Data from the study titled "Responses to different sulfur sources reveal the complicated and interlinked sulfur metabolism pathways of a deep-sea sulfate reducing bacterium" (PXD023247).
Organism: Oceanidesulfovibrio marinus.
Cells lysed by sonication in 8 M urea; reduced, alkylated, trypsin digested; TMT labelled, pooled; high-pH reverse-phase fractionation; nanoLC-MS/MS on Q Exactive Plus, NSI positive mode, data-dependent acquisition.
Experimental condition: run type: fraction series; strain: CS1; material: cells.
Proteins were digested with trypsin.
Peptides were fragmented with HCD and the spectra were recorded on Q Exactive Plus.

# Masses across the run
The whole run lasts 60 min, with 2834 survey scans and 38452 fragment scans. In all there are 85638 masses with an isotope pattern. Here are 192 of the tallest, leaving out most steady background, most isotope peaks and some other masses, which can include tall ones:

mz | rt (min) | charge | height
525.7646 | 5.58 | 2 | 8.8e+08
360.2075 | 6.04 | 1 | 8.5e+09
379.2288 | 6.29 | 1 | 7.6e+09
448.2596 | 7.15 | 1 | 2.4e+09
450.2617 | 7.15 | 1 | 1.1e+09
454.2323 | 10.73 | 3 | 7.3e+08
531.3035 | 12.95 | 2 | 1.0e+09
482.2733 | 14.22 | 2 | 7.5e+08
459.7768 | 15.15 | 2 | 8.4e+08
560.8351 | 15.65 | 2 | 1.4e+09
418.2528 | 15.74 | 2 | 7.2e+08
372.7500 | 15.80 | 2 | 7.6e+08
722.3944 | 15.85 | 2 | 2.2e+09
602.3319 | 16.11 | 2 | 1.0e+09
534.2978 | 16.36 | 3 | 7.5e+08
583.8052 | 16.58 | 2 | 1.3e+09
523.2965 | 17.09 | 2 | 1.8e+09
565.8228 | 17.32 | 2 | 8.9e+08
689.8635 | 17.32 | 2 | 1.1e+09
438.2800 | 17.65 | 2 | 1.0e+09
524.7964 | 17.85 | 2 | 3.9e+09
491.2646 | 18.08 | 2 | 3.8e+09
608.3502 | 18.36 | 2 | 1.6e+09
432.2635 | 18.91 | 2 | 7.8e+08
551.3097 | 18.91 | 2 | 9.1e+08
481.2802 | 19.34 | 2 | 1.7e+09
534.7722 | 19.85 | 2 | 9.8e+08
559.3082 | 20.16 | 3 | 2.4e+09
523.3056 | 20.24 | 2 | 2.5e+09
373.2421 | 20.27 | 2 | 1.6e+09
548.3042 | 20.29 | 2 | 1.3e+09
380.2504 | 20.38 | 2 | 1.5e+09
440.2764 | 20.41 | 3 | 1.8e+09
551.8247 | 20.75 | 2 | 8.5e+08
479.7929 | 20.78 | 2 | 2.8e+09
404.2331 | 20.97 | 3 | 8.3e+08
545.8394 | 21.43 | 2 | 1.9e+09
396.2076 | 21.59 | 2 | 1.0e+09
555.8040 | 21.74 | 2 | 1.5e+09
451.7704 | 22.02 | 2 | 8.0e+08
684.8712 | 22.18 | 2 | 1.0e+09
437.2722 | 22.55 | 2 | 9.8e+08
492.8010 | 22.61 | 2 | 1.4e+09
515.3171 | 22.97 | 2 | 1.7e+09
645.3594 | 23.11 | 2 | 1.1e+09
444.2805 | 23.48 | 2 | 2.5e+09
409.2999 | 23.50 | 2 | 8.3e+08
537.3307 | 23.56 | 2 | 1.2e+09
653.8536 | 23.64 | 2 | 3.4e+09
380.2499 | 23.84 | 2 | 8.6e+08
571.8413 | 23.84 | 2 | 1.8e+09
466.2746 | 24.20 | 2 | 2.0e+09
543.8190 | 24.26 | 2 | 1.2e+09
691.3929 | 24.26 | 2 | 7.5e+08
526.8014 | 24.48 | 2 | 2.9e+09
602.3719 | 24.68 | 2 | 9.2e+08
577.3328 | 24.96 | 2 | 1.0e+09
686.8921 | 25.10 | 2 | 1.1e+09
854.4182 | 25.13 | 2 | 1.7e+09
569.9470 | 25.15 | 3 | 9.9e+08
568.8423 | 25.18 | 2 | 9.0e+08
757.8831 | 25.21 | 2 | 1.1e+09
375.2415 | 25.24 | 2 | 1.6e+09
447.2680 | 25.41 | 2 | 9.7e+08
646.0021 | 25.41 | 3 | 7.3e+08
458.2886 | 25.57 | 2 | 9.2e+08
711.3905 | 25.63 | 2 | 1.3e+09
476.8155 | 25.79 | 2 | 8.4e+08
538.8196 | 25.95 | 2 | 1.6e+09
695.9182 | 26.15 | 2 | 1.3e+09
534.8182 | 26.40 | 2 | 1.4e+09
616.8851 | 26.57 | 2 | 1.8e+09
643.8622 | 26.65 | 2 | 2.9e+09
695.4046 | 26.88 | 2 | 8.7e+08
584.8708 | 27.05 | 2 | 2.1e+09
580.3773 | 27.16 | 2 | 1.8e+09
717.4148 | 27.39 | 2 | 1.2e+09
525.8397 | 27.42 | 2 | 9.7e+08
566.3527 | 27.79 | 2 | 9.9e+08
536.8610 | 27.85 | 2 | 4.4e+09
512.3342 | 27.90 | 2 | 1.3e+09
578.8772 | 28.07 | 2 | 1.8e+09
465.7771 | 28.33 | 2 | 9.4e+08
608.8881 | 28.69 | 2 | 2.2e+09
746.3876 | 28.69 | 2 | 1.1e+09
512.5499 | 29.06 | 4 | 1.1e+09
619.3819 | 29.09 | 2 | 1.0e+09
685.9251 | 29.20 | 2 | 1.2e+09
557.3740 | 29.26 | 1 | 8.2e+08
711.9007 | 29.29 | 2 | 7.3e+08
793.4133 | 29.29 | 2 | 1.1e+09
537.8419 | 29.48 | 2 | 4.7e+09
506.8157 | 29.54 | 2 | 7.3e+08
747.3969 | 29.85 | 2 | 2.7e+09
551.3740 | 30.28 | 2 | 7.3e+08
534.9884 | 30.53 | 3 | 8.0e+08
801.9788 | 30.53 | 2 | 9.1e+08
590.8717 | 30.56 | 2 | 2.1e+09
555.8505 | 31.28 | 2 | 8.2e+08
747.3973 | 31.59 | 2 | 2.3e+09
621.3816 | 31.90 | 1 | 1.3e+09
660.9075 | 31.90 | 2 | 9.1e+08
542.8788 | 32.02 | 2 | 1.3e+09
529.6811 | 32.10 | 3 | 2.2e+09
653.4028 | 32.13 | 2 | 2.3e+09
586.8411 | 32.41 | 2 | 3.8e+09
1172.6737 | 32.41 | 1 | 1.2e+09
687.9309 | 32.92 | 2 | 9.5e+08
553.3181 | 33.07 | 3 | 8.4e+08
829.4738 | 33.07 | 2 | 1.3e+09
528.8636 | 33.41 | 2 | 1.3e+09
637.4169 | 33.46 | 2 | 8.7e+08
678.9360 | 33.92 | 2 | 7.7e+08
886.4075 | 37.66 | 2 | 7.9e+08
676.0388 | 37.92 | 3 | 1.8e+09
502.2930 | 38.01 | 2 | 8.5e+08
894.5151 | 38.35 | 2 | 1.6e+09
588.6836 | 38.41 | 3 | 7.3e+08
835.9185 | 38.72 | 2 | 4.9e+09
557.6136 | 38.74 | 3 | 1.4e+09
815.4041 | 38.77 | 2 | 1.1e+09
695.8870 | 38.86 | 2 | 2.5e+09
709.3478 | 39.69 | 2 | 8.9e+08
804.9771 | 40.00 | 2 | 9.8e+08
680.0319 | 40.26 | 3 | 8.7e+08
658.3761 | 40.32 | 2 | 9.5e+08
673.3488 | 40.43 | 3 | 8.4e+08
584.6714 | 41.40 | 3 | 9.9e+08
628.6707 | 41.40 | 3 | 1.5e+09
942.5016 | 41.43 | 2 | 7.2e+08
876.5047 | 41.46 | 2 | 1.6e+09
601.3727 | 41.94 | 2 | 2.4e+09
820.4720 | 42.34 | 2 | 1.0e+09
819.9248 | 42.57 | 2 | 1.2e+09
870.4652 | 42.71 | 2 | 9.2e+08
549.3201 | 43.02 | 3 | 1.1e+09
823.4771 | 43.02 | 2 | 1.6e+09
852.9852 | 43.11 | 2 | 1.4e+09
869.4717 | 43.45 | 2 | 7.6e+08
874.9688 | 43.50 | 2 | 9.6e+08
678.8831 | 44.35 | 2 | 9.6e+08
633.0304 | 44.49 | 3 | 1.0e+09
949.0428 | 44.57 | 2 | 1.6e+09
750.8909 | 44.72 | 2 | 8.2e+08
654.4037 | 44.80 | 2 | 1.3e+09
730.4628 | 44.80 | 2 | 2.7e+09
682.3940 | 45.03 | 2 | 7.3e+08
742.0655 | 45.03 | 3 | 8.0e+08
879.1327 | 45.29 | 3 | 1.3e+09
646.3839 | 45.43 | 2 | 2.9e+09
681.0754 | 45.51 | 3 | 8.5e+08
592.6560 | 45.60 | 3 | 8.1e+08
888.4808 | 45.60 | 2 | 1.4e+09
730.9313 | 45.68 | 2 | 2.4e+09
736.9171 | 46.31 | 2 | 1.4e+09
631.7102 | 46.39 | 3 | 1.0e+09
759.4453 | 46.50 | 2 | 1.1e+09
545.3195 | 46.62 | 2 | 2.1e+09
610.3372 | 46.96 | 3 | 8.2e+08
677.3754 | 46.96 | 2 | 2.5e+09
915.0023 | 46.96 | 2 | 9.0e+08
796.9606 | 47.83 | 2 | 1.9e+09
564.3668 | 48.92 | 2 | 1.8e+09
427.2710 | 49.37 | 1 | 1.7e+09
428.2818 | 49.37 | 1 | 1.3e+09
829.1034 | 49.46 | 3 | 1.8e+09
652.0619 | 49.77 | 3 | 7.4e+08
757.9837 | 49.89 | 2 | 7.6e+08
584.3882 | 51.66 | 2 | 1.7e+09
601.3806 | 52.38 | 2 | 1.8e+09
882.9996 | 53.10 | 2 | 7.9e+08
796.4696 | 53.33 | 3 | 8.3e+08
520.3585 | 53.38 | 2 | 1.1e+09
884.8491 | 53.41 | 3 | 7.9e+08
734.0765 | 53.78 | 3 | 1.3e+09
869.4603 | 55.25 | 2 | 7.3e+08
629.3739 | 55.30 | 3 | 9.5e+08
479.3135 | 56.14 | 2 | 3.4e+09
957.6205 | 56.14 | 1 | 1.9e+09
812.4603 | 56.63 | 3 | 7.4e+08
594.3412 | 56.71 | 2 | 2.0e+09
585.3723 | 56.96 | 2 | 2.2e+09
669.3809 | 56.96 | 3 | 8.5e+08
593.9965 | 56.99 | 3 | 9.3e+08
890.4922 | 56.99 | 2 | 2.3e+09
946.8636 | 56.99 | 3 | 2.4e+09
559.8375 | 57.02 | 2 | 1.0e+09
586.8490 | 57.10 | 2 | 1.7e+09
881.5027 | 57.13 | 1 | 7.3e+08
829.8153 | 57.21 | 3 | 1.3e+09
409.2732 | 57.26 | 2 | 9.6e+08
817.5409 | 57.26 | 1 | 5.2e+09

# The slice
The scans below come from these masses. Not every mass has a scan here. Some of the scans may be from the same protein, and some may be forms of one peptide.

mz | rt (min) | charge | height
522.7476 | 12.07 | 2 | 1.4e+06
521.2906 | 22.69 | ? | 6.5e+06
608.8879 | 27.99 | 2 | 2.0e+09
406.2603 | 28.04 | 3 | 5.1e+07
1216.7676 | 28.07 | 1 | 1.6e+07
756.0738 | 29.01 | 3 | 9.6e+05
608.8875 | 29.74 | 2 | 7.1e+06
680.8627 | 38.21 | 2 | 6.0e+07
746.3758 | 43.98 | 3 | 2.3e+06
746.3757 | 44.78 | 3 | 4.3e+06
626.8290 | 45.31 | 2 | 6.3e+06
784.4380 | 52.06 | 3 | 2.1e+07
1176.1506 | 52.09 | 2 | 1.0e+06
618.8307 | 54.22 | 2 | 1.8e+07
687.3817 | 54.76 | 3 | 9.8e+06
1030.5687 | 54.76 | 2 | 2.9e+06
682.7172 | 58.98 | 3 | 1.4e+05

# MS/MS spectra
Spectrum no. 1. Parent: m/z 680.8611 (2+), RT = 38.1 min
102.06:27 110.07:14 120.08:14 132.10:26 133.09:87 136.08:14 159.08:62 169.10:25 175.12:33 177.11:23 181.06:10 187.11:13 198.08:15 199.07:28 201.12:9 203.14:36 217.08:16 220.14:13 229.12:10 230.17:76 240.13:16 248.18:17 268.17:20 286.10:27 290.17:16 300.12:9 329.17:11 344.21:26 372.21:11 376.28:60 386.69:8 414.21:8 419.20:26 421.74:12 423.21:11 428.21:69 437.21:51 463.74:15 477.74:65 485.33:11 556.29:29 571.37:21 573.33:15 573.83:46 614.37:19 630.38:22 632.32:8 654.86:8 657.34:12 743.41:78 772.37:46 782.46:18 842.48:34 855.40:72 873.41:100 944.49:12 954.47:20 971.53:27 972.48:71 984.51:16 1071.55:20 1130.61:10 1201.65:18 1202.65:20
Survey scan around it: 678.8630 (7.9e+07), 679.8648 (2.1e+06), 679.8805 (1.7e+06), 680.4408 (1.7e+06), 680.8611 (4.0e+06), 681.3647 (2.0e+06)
Fragment annotation: y1 132.10; y2 203.14; y3 290.17; b1 344.21; b3 556.29; b4 657.34; b5 772.37; b6 873.41; b7 972.48; b8 1071.55; b6-H2O 855.40; b7-H2O 954.47; a7 944.49; whole tag 230.17
Leading candidate: [TMT6plex]-NPDTDTVVSAL
Reliability: firm, 99%
From: inorganic diphosphatase (DQK91_20870, A0A6M4XCM7)

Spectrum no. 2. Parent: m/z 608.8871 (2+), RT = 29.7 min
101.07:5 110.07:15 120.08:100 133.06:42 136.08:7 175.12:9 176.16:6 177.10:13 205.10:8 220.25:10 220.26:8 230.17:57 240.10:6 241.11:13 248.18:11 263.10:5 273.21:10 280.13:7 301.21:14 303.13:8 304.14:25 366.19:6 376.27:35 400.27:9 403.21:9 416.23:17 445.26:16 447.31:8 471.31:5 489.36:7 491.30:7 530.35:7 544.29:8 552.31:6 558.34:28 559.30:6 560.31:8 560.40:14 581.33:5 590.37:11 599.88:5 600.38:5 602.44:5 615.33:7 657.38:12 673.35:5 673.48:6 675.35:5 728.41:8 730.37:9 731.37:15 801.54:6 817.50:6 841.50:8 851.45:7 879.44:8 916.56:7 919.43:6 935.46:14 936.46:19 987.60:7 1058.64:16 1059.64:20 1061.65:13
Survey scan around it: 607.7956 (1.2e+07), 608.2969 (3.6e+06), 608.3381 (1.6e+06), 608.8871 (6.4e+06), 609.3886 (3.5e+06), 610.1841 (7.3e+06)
Fragment annotation: y1 376.27; y2 447.31; y3 560.40; y6 817.50; y7 916.56; b1 301.21; b2 400.27; b3 471.31; b5 657.38; b7 841.50; a1 273.21; precursor-H2O++ 599.88; whole tag 230.17; precursor-H2O++ 13C 600.38
Leading candidate: [TMT6plex]-AVAADLAK[TMT6plex]
Reliability: good, 90%
From: inorganic diphosphatase (DQK91_20870, A0A6M4XCM7)
Another precursor seems to contribute: [TMT6plex]-ADQALLK[TMT6plex] [z=2] - b2 416.23; y2 489.36; b3 544.29; y3 602.44; b4 615.33; y4 673.48; b5 728.41; y5 801.54

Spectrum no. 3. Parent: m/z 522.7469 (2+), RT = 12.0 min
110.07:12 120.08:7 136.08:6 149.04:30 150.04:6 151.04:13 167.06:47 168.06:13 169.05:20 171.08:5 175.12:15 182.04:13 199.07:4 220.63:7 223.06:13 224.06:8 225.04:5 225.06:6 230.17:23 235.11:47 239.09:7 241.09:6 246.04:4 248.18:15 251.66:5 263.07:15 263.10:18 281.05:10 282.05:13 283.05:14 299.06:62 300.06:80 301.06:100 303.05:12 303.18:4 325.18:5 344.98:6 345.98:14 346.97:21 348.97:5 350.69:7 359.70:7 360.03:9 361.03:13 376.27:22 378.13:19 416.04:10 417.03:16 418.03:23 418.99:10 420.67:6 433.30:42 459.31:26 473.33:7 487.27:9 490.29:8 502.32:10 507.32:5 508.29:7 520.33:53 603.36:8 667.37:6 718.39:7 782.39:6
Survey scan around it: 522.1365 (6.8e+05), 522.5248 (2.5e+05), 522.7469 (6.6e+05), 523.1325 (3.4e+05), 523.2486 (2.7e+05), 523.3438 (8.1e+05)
Fragment annotation: y1 376.27; y2 433.30; y3 520.33; y4 667.37; y5 782.39; b2 263.10; b3 378.13; y3-H2O 502.32; y4-CH4SO 603.36; y4-H2O++ 325.18; y5-CH4SO 718.39; a2 235.11; imm F 120.08; whole tag 230.17
Leading candidate: DFDM[Oxidation]SGK[TMT6plex]
Reliability: firm, 99%
From: inorganic diphosphatase (DQK91_20870, A0A6M4XCM7)

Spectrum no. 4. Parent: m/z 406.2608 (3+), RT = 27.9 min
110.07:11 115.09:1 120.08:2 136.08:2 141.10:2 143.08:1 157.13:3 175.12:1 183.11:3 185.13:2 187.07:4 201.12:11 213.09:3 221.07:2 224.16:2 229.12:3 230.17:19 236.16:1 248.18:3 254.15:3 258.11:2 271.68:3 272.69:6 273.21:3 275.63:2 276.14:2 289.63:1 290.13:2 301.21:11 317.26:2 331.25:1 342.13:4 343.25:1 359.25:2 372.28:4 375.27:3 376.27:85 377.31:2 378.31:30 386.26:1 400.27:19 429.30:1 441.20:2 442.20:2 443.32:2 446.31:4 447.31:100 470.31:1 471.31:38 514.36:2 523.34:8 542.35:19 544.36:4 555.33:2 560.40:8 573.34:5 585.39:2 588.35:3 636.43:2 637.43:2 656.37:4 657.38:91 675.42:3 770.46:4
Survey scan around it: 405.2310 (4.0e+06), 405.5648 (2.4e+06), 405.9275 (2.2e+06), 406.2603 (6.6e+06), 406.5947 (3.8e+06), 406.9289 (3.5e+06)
The same neutral mass as scan 2, at another charge, but 2 min earlier. The peaks in common include scan 2's b1, b2, b3, b5, y1, y2 and y3.
Fragment annotation: y1 376.27; y2 447.31; y2++ 224.16; y3 560.40; y4 675.42; b1 301.21; b2 400.27; b3 471.31; b4 542.35; b5 657.38; b6 770.46; y1-NH3 359.25; y2-H2O 429.30; a1 273.21; a2 372.28; a3 443.32; a4 514.36; internal AA-CO 115.09; internal AA 143.08; internal LA-CO 157.13; internal LA 185.13; internal AD 187.07; internal DL-CO 201.12; internal DL 229.12; internal AAD 258.11; whole tag 230.17
Leading candidate: [TMT6plex]-AVAADLAK[TMT6plex]
Reliability: firm, 99%
From: inorganic diphosphatase (DQK91_20870, A0A6M4XCM7)

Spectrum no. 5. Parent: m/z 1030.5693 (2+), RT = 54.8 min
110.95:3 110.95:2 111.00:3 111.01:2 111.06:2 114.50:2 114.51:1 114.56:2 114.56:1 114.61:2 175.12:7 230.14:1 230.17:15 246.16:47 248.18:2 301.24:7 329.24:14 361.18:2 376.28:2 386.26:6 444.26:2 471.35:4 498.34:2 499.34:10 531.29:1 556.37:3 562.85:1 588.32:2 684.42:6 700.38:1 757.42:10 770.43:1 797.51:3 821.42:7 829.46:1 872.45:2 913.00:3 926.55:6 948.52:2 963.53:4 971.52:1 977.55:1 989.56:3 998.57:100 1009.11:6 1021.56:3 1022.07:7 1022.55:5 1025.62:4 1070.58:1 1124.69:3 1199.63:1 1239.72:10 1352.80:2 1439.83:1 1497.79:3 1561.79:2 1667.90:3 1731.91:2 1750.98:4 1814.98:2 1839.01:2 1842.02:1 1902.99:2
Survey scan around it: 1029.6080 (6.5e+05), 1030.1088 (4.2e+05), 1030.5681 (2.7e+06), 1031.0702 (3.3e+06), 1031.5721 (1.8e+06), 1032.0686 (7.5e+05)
Fragment annotation: y1 175.12; y2 246.16; y3 361.18; y7 821.42; y14 1561.79; y16 1731.91; b1 329.24; b2 386.26; b3 499.34; b4 556.37; b5 684.42; b6 797.51; b7 926.55; b8 1025.62; b9 1124.69; b10 1239.72; b11 1352.80; b12 1439.83; b15 1814.98; y7-CH4SO 757.42; y8-CH4SO 872.45; y9-CH4SO 971.52; y10-CH4SO 1070.58; y11-CH4SO 1199.63; y14-CH4SO 1497.79; y16-CH4SO 1667.90; b15-CH4SO 1750.98; a1 301.24; a3 471.35; precursor-CH4SO++ 998.57; precursor-H2O++ 1021.56; whole tag 230.17
Leading candidate: [TMT6plex]-VGIGQLEVVDLSM[Oxidation]LDAR
Reliability: firm, 99%
From: inorganic diphosphatase (DQK91_20870, A0A6M4XCM7)

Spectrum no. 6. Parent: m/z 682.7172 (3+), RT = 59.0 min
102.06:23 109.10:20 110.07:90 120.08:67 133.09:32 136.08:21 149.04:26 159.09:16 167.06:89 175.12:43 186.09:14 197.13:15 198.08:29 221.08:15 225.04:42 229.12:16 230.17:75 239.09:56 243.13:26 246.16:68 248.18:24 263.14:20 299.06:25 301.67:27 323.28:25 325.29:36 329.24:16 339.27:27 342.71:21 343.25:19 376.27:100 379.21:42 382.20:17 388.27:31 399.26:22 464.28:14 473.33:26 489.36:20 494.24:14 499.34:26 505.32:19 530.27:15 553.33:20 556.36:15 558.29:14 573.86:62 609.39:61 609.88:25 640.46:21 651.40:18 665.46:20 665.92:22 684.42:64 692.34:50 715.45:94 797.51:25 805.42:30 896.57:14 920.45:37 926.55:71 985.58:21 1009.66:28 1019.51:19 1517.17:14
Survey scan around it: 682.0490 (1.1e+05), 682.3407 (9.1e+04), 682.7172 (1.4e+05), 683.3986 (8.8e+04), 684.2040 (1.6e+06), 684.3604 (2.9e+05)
Fragment annotation: y1 175.12; y2 246.16; y6 692.34; y7 805.42; y8 920.45; y9 1019.51; b1 329.24; b3 499.34; b4 556.36; b5 684.42; b6 797.51; b7 926.55; imm E 102.06; whole tag 230.17
Leading candidate: [TMT6plex]-VGIGQLEVVDLSMLDAR as its M+2 isotope
Reliability: firm, 99%
From: inorganic diphosphatase (DQK91_20870, A0A6M4XCM7)

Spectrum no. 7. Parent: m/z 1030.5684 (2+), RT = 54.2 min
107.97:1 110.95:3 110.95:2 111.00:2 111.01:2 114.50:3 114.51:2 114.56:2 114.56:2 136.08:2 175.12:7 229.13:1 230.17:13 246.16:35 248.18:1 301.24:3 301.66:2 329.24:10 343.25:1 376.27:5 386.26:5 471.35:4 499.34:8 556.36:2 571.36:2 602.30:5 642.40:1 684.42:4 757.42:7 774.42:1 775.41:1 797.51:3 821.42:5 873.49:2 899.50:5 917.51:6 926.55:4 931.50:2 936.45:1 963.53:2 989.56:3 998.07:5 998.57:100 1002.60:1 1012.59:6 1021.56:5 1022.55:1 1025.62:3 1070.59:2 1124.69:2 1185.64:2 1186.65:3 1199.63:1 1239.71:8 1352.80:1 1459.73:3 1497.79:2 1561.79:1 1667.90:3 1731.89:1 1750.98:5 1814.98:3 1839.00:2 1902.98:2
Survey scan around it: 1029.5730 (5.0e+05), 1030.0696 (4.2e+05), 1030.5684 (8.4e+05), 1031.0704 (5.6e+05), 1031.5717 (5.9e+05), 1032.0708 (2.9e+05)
Same precursor as scan 5. Shared peaks include that scan's b10, b11, b15, y1, y2, y7, y14 and y16.
Fragment annotation: y1 175.12; y2 246.16; y7 821.42; y8 936.45; y14 1561.79; y16 1731.89; b1 329.24; b2 386.26; b3 499.34; b4 556.36; b5 684.42; b6 797.51; b7 926.55; b8 1025.62; b9 1124.69; b10 1239.71; b11 1352.80; b15 1814.98; y2-NH3 229.13; y7-CH4SO 757.42; y10-CH4SO 1070.59; y11-CH4SO 1199.63; y14-CH4SO 1497.79; y16-CH4SO 1667.90; b15-CH4SO 1750.98; a1 301.24; a3 471.35; precursor-CH4SO++ 998.57; precursor-H2O++ 1021.56; whole tag 230.17
Leading candidate: [TMT6plex]-VGIGQLEVVDLSM[Oxidation]LDAR
Reliability: firm, 99%
From: inorganic diphosphatase (DQK91_20870, A0A6M4XCM7)

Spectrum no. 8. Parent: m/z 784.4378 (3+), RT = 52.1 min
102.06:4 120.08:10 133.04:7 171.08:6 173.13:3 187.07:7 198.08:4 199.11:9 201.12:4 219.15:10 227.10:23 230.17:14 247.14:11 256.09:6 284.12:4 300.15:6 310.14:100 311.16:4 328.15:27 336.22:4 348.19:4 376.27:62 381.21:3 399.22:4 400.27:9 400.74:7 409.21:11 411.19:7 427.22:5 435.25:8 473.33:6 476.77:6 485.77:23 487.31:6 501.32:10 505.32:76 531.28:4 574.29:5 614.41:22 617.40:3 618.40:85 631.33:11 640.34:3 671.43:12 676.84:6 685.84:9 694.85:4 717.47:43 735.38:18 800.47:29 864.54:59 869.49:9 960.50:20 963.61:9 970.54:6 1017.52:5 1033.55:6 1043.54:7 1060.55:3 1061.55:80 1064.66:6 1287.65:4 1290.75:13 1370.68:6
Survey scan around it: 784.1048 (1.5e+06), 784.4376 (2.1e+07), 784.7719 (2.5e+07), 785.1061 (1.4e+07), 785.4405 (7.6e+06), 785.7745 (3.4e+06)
Fragment annotation: y1 376.27; y2 505.32; y3 618.40; y4 717.47; y5 864.54; y6 963.61; y7 1064.66; y9 1290.75; b2 400.27; b3 501.32; b4 614.41; b5 671.43; b6 800.47; b7 960.50; b8 1061.55; b10 1287.65; y2-H2O 487.31; b8-H2O 1043.54; b11-H2O 1370.68; a3 473.33; a8 1033.55; internal VT-CO 173.13; internal GE 187.07; internal TP 199.11; internal VT 201.12; internal VF-CO 219.15; internal PE 227.10; internal VF 247.14; internal LGE 300.15; internal TPE-H2O 310.14; internal TPE 328.15; internal TVF 348.19; internal PETV 427.22; internal PETVF 574.29; imm E 102.06; imm F 120.08; imm C(cam) 133.04; whole tag 230.17
Leading candidate: [TMT6plex]-AVTLGEC[Carbamidomethyl]TPETVFVLEK[TMT6plex]
Reliability: firm, 99%
From: inorganic diphosphatase (DQK91_20870, A0A6M4XCM7)

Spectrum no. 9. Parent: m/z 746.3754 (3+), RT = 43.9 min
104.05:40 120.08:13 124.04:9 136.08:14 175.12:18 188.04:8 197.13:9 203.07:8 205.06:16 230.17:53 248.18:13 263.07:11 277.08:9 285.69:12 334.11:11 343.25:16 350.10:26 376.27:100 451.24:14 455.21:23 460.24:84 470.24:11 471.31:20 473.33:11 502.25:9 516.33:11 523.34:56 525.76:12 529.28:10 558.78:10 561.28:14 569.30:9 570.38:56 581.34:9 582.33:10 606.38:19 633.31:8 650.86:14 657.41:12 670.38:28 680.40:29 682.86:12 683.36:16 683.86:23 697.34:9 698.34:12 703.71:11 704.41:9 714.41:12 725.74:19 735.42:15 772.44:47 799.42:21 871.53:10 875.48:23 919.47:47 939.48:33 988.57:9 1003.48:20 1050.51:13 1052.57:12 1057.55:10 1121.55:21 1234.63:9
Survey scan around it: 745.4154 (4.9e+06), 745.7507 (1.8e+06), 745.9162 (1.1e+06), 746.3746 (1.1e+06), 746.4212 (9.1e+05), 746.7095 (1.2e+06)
Fragment annotation: y1 376.27; y2 523.34; y6 1003.48; y6++ 502.25; y7++ 558.78; b1 343.25; b3 471.31; b4 570.38; b5 657.41; b6 772.44; b7 919.47; b8 1050.51; b9 1121.55; b10 1234.63; b9-CH4SO 1057.55; internal SDM[Oxidation] 350.10; imm M 104.05; imm F 120.08; whole tag 230.17
Leading candidate: [TMT6plex]-IAGVSDM[Oxidation]MALGM[Dioxidation]EMFK[TMT6plex]
Reliability: fair, 70%
Not ruled out: [TMT6plex]-IAGVSDM[Oxidation]MALGMEM[Dioxidation]FK[TMT6plex] [speculative, 20%]
Same sequence; the site is what is uncertain.
From: inorganic diphosphatase (DQK91_20870, A0A6M4XCM7)

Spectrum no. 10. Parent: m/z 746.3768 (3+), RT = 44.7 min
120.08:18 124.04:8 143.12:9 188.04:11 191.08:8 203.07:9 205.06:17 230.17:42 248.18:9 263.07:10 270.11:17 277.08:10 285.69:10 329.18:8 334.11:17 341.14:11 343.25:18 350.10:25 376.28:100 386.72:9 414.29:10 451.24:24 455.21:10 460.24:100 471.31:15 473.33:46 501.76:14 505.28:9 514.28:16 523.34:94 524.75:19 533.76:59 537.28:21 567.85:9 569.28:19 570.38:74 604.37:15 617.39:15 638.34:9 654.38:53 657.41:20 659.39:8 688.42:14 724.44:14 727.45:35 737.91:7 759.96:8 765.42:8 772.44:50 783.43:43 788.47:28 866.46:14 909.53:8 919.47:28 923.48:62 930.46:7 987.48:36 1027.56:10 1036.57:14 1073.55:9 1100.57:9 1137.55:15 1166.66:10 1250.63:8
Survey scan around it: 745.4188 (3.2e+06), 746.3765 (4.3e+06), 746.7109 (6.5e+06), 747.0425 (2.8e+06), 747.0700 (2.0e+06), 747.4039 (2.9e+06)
Fragment annotation: y1 376.28; y2 523.34; y3 654.38; y4 783.43; y5 930.46; y6 987.48; y7 1100.57; b1 343.25; b2 414.29; b3 471.31; b4 570.38; b5 657.41; b6 772.44; b9 1137.55; b10 1250.63; y4-H2O 765.42; y5-CH4SO 866.46; y6-CH4SO 923.48; y7-CH4SO 1036.57; internal GM[Oxidation]E 334.11; imm F 120.08; whole tag 230.17
Leading candidate: [TMT6plex]-IAGVSDM[Dioxidation]MALGM[Oxidation]EMFK[TMT6plex]
Reliability: tentative, 50%
Not ruled out: [TMT6plex]-IAGVSDMM[Dioxidation]ALGM[Oxidation]EMFK[TMT6plex] [tentative, 40%]
Same sequence; the site is what is uncertain.
From: inorganic diphosphatase (DQK91_20870, A0A6M4XCM7)

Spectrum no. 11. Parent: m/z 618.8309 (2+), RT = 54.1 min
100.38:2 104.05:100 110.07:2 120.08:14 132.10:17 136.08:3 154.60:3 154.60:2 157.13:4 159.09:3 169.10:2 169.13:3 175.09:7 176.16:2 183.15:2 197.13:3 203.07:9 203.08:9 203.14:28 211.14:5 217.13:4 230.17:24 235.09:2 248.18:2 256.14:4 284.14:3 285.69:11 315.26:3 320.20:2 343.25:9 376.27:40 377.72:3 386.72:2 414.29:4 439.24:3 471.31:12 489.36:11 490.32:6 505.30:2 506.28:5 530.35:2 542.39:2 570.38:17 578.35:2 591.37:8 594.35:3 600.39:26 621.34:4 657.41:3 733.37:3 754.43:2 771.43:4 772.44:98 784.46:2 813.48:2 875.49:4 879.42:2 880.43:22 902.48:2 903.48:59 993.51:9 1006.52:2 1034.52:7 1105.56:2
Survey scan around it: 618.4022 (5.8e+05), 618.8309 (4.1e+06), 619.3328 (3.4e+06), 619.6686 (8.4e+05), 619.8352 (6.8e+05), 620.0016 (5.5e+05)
Fragment annotation: y1 132.10; y2 203.14; b1 343.25; b2 414.29; b3 471.31; b4 570.38; b5 657.41; b6 772.44; b7 903.48; b8 1034.52; b9 1105.56; b6-H2O 754.43; a1 315.26; a4 542.39; a7 875.49; a8 1006.52; internal MA-CO 175.09; internal SD 203.07; internal MA 203.08; imm M 104.05; whole tag 230.17
Leading candidate: [TMT6plex]-IAGVSDMMAL
Reliability: firm, 99%
From: inorganic diphosphatase (DQK91_20870, A0A6M4XCM7)

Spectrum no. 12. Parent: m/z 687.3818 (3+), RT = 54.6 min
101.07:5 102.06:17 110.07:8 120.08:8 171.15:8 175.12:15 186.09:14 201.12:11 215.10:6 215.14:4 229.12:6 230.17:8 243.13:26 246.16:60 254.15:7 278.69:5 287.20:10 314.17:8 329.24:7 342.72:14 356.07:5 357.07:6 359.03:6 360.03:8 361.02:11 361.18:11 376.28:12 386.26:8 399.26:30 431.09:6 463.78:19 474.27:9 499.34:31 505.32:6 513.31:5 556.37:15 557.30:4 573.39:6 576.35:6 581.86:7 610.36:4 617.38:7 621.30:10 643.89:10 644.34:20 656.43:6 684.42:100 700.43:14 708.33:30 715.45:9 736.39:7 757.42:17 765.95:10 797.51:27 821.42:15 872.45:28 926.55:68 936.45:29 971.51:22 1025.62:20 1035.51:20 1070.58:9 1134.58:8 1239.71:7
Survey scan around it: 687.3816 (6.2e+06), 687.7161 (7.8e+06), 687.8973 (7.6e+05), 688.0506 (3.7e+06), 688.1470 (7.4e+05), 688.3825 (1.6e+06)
The same neutral mass as scan 5, in a different charge state and at about the same time. The peaks in common include scan 5's b6, b7, b8, b10, y1, y2, y3 and y7.
Fragment annotation: y1 175.12; y2 246.16; y3 361.18; y4 474.27; y5 621.30; y6 708.33; y7 821.42; y8 936.45; y9 1035.51; y10 1134.58; b1 329.24; b2 386.26; b3 499.34; b4 556.37; b5 684.42; b6 797.51; b7 926.55; b8 1025.62; b10 1239.71; y5-CH4SO 557.30; y6-CH4SO 644.34; y7-CH4SO 757.42; y8-CH4SO 872.45; y9-CH4SO 971.51; y10-CH4SO 1070.58; a5 656.43; internal GQ 186.09; internal LS 201.12; internal VD 215.10; internal LE-CO 215.14; internal EV 229.12; internal LE 243.13; internal VVD 314.17; imm Q 101.07; imm E 102.06; whole tag 230.17
Leading candidate: [TMT6plex]-VGIGQLEVVDLSM[Oxidation]LDAR
Reliability: firm, 99%
From: inorganic diphosphatase (DQK91_20870, A0A6M4XCM7)

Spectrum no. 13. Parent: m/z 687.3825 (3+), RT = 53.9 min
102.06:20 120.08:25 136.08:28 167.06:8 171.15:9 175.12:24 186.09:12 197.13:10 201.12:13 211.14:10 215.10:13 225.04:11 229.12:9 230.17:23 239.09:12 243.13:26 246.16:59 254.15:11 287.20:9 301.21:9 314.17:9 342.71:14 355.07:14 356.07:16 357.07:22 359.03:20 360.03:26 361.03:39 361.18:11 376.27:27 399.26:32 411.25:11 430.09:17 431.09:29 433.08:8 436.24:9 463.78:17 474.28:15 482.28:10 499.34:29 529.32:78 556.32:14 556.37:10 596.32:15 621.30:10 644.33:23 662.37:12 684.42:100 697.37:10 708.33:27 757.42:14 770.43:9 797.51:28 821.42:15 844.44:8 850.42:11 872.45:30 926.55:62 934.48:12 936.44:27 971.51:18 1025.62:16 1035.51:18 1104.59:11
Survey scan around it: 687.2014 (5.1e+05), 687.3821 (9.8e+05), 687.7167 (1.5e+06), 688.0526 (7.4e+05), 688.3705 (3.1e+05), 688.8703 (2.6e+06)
The same neutral mass as scan 5, at another charge. Shared peaks include scan 5's b5, b6, b7, b8, y1, y2, y3 and y7.
Fragment annotation: y1 175.12; y2 246.16; y3 361.18; y5 621.30; y6 708.33; y7 821.42; y8 936.44; y9 1035.51; b3 499.34; b5 684.42; b6 797.51; b7 926.55; b8 1025.62; y6-CH4SO 644.33; y7-CH4SO 757.42; y8-CH4SO 872.45; y9-CH4SO 971.51; internal VVD 314.17; imm E 102.06; whole tag 230.17
Leading candidate: [TMT6plex]-VGIGQLEVVDLSM[Oxidation]LDAR
Reliability: firm, 99%
From: inorganic diphosphatase (DQK91_20870, A0A6M4XCM7)

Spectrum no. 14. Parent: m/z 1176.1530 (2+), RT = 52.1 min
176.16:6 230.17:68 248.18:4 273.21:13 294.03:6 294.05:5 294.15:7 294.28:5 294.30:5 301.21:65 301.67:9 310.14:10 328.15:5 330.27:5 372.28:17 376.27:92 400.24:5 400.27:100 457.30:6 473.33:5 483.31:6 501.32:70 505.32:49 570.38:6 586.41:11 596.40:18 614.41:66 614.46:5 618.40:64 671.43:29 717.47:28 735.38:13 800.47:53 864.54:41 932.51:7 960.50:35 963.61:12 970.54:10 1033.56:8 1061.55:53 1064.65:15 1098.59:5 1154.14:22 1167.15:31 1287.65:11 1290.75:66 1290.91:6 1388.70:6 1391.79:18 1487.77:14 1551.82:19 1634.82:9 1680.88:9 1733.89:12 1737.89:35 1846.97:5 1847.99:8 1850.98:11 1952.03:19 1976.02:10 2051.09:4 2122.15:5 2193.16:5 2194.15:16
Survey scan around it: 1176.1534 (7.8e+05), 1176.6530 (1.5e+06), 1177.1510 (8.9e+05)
The same neutral mass as scan 8, in a different charge state and at about the same time. The peaks in common include that scan's y1, y2, y3, y4, y5, y6, y7 and y9.
Fragment annotation: y1 376.27; y2 505.32; y3 618.40; y4 717.47; y5 864.54; y6 963.61; y7 1064.65; y9 1290.75; y10 1391.79; y11 1551.82; y12 1680.88; y13 1737.89; y14 1850.98; y15 1952.03; y16 2051.09; b1 301.21; b2 400.27; b3 501.32; b4 614.41; b5 671.43; b6 800.47; b7 960.50; b8 1061.55; b10 1287.65; b11 1388.70; b12 1487.77; b13 1634.82; b14 1733.89; b15 1846.97; b16 1976.02; b3-H2O 483.31; b4-H2O 596.40; a1 273.21; a2 372.28; a3 473.33; a4 586.41; a7 932.51; a8 1033.56; precursor-H2O++ 1167.15; internal TPE-H2O 310.14; internal TPE 328.15; whole tag 230.17
Leading candidate: [TMT6plex]-AVTLGEC[Carbamidomethyl]TPETVFVLEK[TMT6plex]
Reliability: firm, 99%
From: inorganic diphosphatase (DQK91_20870, A0A6M4XCM7)

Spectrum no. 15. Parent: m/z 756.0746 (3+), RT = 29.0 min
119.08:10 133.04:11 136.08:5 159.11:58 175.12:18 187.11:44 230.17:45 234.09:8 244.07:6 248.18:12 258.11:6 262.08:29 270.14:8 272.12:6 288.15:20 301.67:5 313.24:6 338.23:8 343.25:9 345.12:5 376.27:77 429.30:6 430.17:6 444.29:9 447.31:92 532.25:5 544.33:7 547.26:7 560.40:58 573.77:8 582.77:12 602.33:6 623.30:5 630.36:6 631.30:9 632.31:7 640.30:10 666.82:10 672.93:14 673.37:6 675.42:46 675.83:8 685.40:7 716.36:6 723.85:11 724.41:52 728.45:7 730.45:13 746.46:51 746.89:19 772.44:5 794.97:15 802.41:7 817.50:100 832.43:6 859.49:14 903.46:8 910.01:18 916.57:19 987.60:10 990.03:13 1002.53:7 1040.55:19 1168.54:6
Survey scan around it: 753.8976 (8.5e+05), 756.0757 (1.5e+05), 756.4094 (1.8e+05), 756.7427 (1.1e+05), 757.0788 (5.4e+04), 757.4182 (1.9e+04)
Compared with scan 4, this peptide measures about 1049.44 Da heavier. Shared peaks include that scan's y1, y2, y3 and y4.
Fragment annotation: y1 376.27; y2 447.31; y3 560.40; y4 675.42; y5 746.46; y6 817.50; y7 916.57; y8 987.60; y9++ 672.93; y10++ 730.45; y11++ 794.97; y12++ 859.49; y13++ 910.01; y14++ 990.03; y15++ 1040.55; b2 187.11; b3 288.15; b9++ 640.30; b10++ 675.83; y2-H2O 429.30; y5-H2O 728.45; b3-H2O 270.14; b4-H2O 430.17; b9-H2O++ 631.30; b10-H2O++ 666.82; b11-H2O++ 716.36; a2 159.11; internal TC[Carbamidomethyl]-CO 234.09; internal TC[Carbamidomethyl]-H2O 244.07; internal AAD 258.11; internal TC[Carbamidomethyl] 262.08; internal DK[TMT6plex]A 544.33; internal EDK[TMT6plex] 602.33; internal EDK[TMT6plex]A 673.37; imm C(cam) 133.04; whole tag 230.17
Leading candidate: SVTC[Carbamidomethyl]TEEDK[TMT6plex]AVAADLAK[TMT6plex]
Reliability: firm, 99%
From: inorganic diphosphatase (DQK91_20870, A0A6M4XCM7)

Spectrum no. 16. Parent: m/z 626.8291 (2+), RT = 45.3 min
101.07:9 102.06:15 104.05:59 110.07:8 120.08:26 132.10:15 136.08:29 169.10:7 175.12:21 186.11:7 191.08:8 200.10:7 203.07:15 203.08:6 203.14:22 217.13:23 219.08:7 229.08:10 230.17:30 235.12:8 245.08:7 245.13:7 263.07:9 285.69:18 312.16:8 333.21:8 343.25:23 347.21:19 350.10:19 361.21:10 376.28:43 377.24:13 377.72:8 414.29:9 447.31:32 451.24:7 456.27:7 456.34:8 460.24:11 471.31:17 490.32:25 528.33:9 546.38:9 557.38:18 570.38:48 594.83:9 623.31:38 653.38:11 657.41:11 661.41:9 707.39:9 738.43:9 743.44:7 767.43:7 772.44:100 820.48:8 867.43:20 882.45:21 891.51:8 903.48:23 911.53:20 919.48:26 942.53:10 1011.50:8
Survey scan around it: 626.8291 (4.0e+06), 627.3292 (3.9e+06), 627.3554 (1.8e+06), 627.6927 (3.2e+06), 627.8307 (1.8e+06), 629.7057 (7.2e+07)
Compared with scan 11, this peptide measures about 16.00 Da heavier. Recurring here: that scan's b1, b2, b3, b4, b5, b6, y1 and y2. Moved by the same mass: that scan's b7 to 919.48.
Fragment annotation: y1 132.10; y2 203.14; b1 343.25; b2 414.29; b3 471.31; b4 570.38; b5 657.41; b6 772.44; b7 919.48; precursor-CH4SO++ 594.83; internal SDM[Oxidation] 350.10; imm M 104.05; whole tag 230.17
Leading candidate: [TMT6plex]-IAGVSDM[Oxidation]MAL
Reliability: good, 90%
Not ruled out: [TMT6plex]-IAGVSDMM[Oxidation]AL [speculative, 5%]
Same sequence; the site is what is uncertain.
From: inorganic diphosphatase (DQK91_20870, A0A6M4XCM7)

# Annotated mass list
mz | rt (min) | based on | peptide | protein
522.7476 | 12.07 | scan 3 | DFDM[Oxidation]SGK[TMT6plex] | inorganic diphosphatase (A0A6M4XCM7)
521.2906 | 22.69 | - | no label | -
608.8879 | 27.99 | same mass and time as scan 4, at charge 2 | [TMT6plex]-AVAADLAK[TMT6plex] | inorganic diphosphatase (A0A6M4XCM7)
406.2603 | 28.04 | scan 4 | [TMT6plex]-AVAADLAK[TMT6plex] | inorganic diphosphatase (A0A6M4XCM7)
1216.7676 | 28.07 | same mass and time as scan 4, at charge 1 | [TMT6plex]-AVAADLAK[TMT6plex] | inorganic diphosphatase (A0A6M4XCM7)
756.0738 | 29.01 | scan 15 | SVTC[Carbamidomethyl]TEEDK[TMT6plex]AVAADLAK[TMT6plex] | inorganic diphosphatase (A0A6M4XCM7)
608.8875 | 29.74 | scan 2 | [TMT6plex]-AVAADLAK[TMT6plex] | inorganic diphosphatase (A0A6M4XCM7)
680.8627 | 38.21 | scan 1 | [TMT6plex]-NPDTDTVVSAL | inorganic diphosphatase (A0A6M4XCM7)
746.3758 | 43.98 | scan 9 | [TMT6plex]-IAGVSDM[Oxidation]MALGM[Dioxidation]EMFK[TMT6plex] (site uncertain) | inorganic diphosphatase (A0A6M4XCM7)
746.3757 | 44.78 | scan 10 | [TMT6plex]-IAGVSDM[Dioxidation]MALGM[Oxidation]EMFK[TMT6plex] (site uncertain) | inorganic diphosphatase (A0A6M4XCM7)
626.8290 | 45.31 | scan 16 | [TMT6plex]-IAGVSDM[Oxidation]MAL (site uncertain) | inorganic diphosphatase (A0A6M4XCM7)
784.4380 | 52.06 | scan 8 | [TMT6plex]-AVTLGEC[Carbamidomethyl]TPETVFVLEK[TMT6plex] | inorganic diphosphatase (A0A6M4XCM7)
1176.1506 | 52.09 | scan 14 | [TMT6plex]-AVTLGEC[Carbamidomethyl]TPETVFVLEK[TMT6plex] | inorganic diphosphatase (A0A6M4XCM7)
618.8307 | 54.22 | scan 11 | [TMT6plex]-IAGVSDMMAL | inorganic diphosphatase (A0A6M4XCM7)
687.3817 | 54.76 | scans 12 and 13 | [TMT6plex]-VGIGQLEVVDLSM[Oxidation]LDAR | inorganic diphosphatase (A0A6M4XCM7)
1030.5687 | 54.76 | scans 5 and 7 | [TMT6plex]-VGIGQLEVVDLSM[Oxidation]LDAR | inorganic diphosphatase (A0A6M4XCM7)
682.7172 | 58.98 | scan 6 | [TMT6plex]-VGIGQLEVVDLSMLDAR as its M+2 isotope | inorganic diphosphatase (A0A6M4XCM7)

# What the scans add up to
- Scans 1, 2, 3, 4, 5, 6, 7, 8, 9, 10, 11, 12, 13, 14, 15 and 16: 8 peptides of inorganic diphosphatase (DQK91_20870, A0A6M4XCM7). These scans cover residues 10-20, 35-51, 152-184, 204-210 and 212-228 of its 306 residues.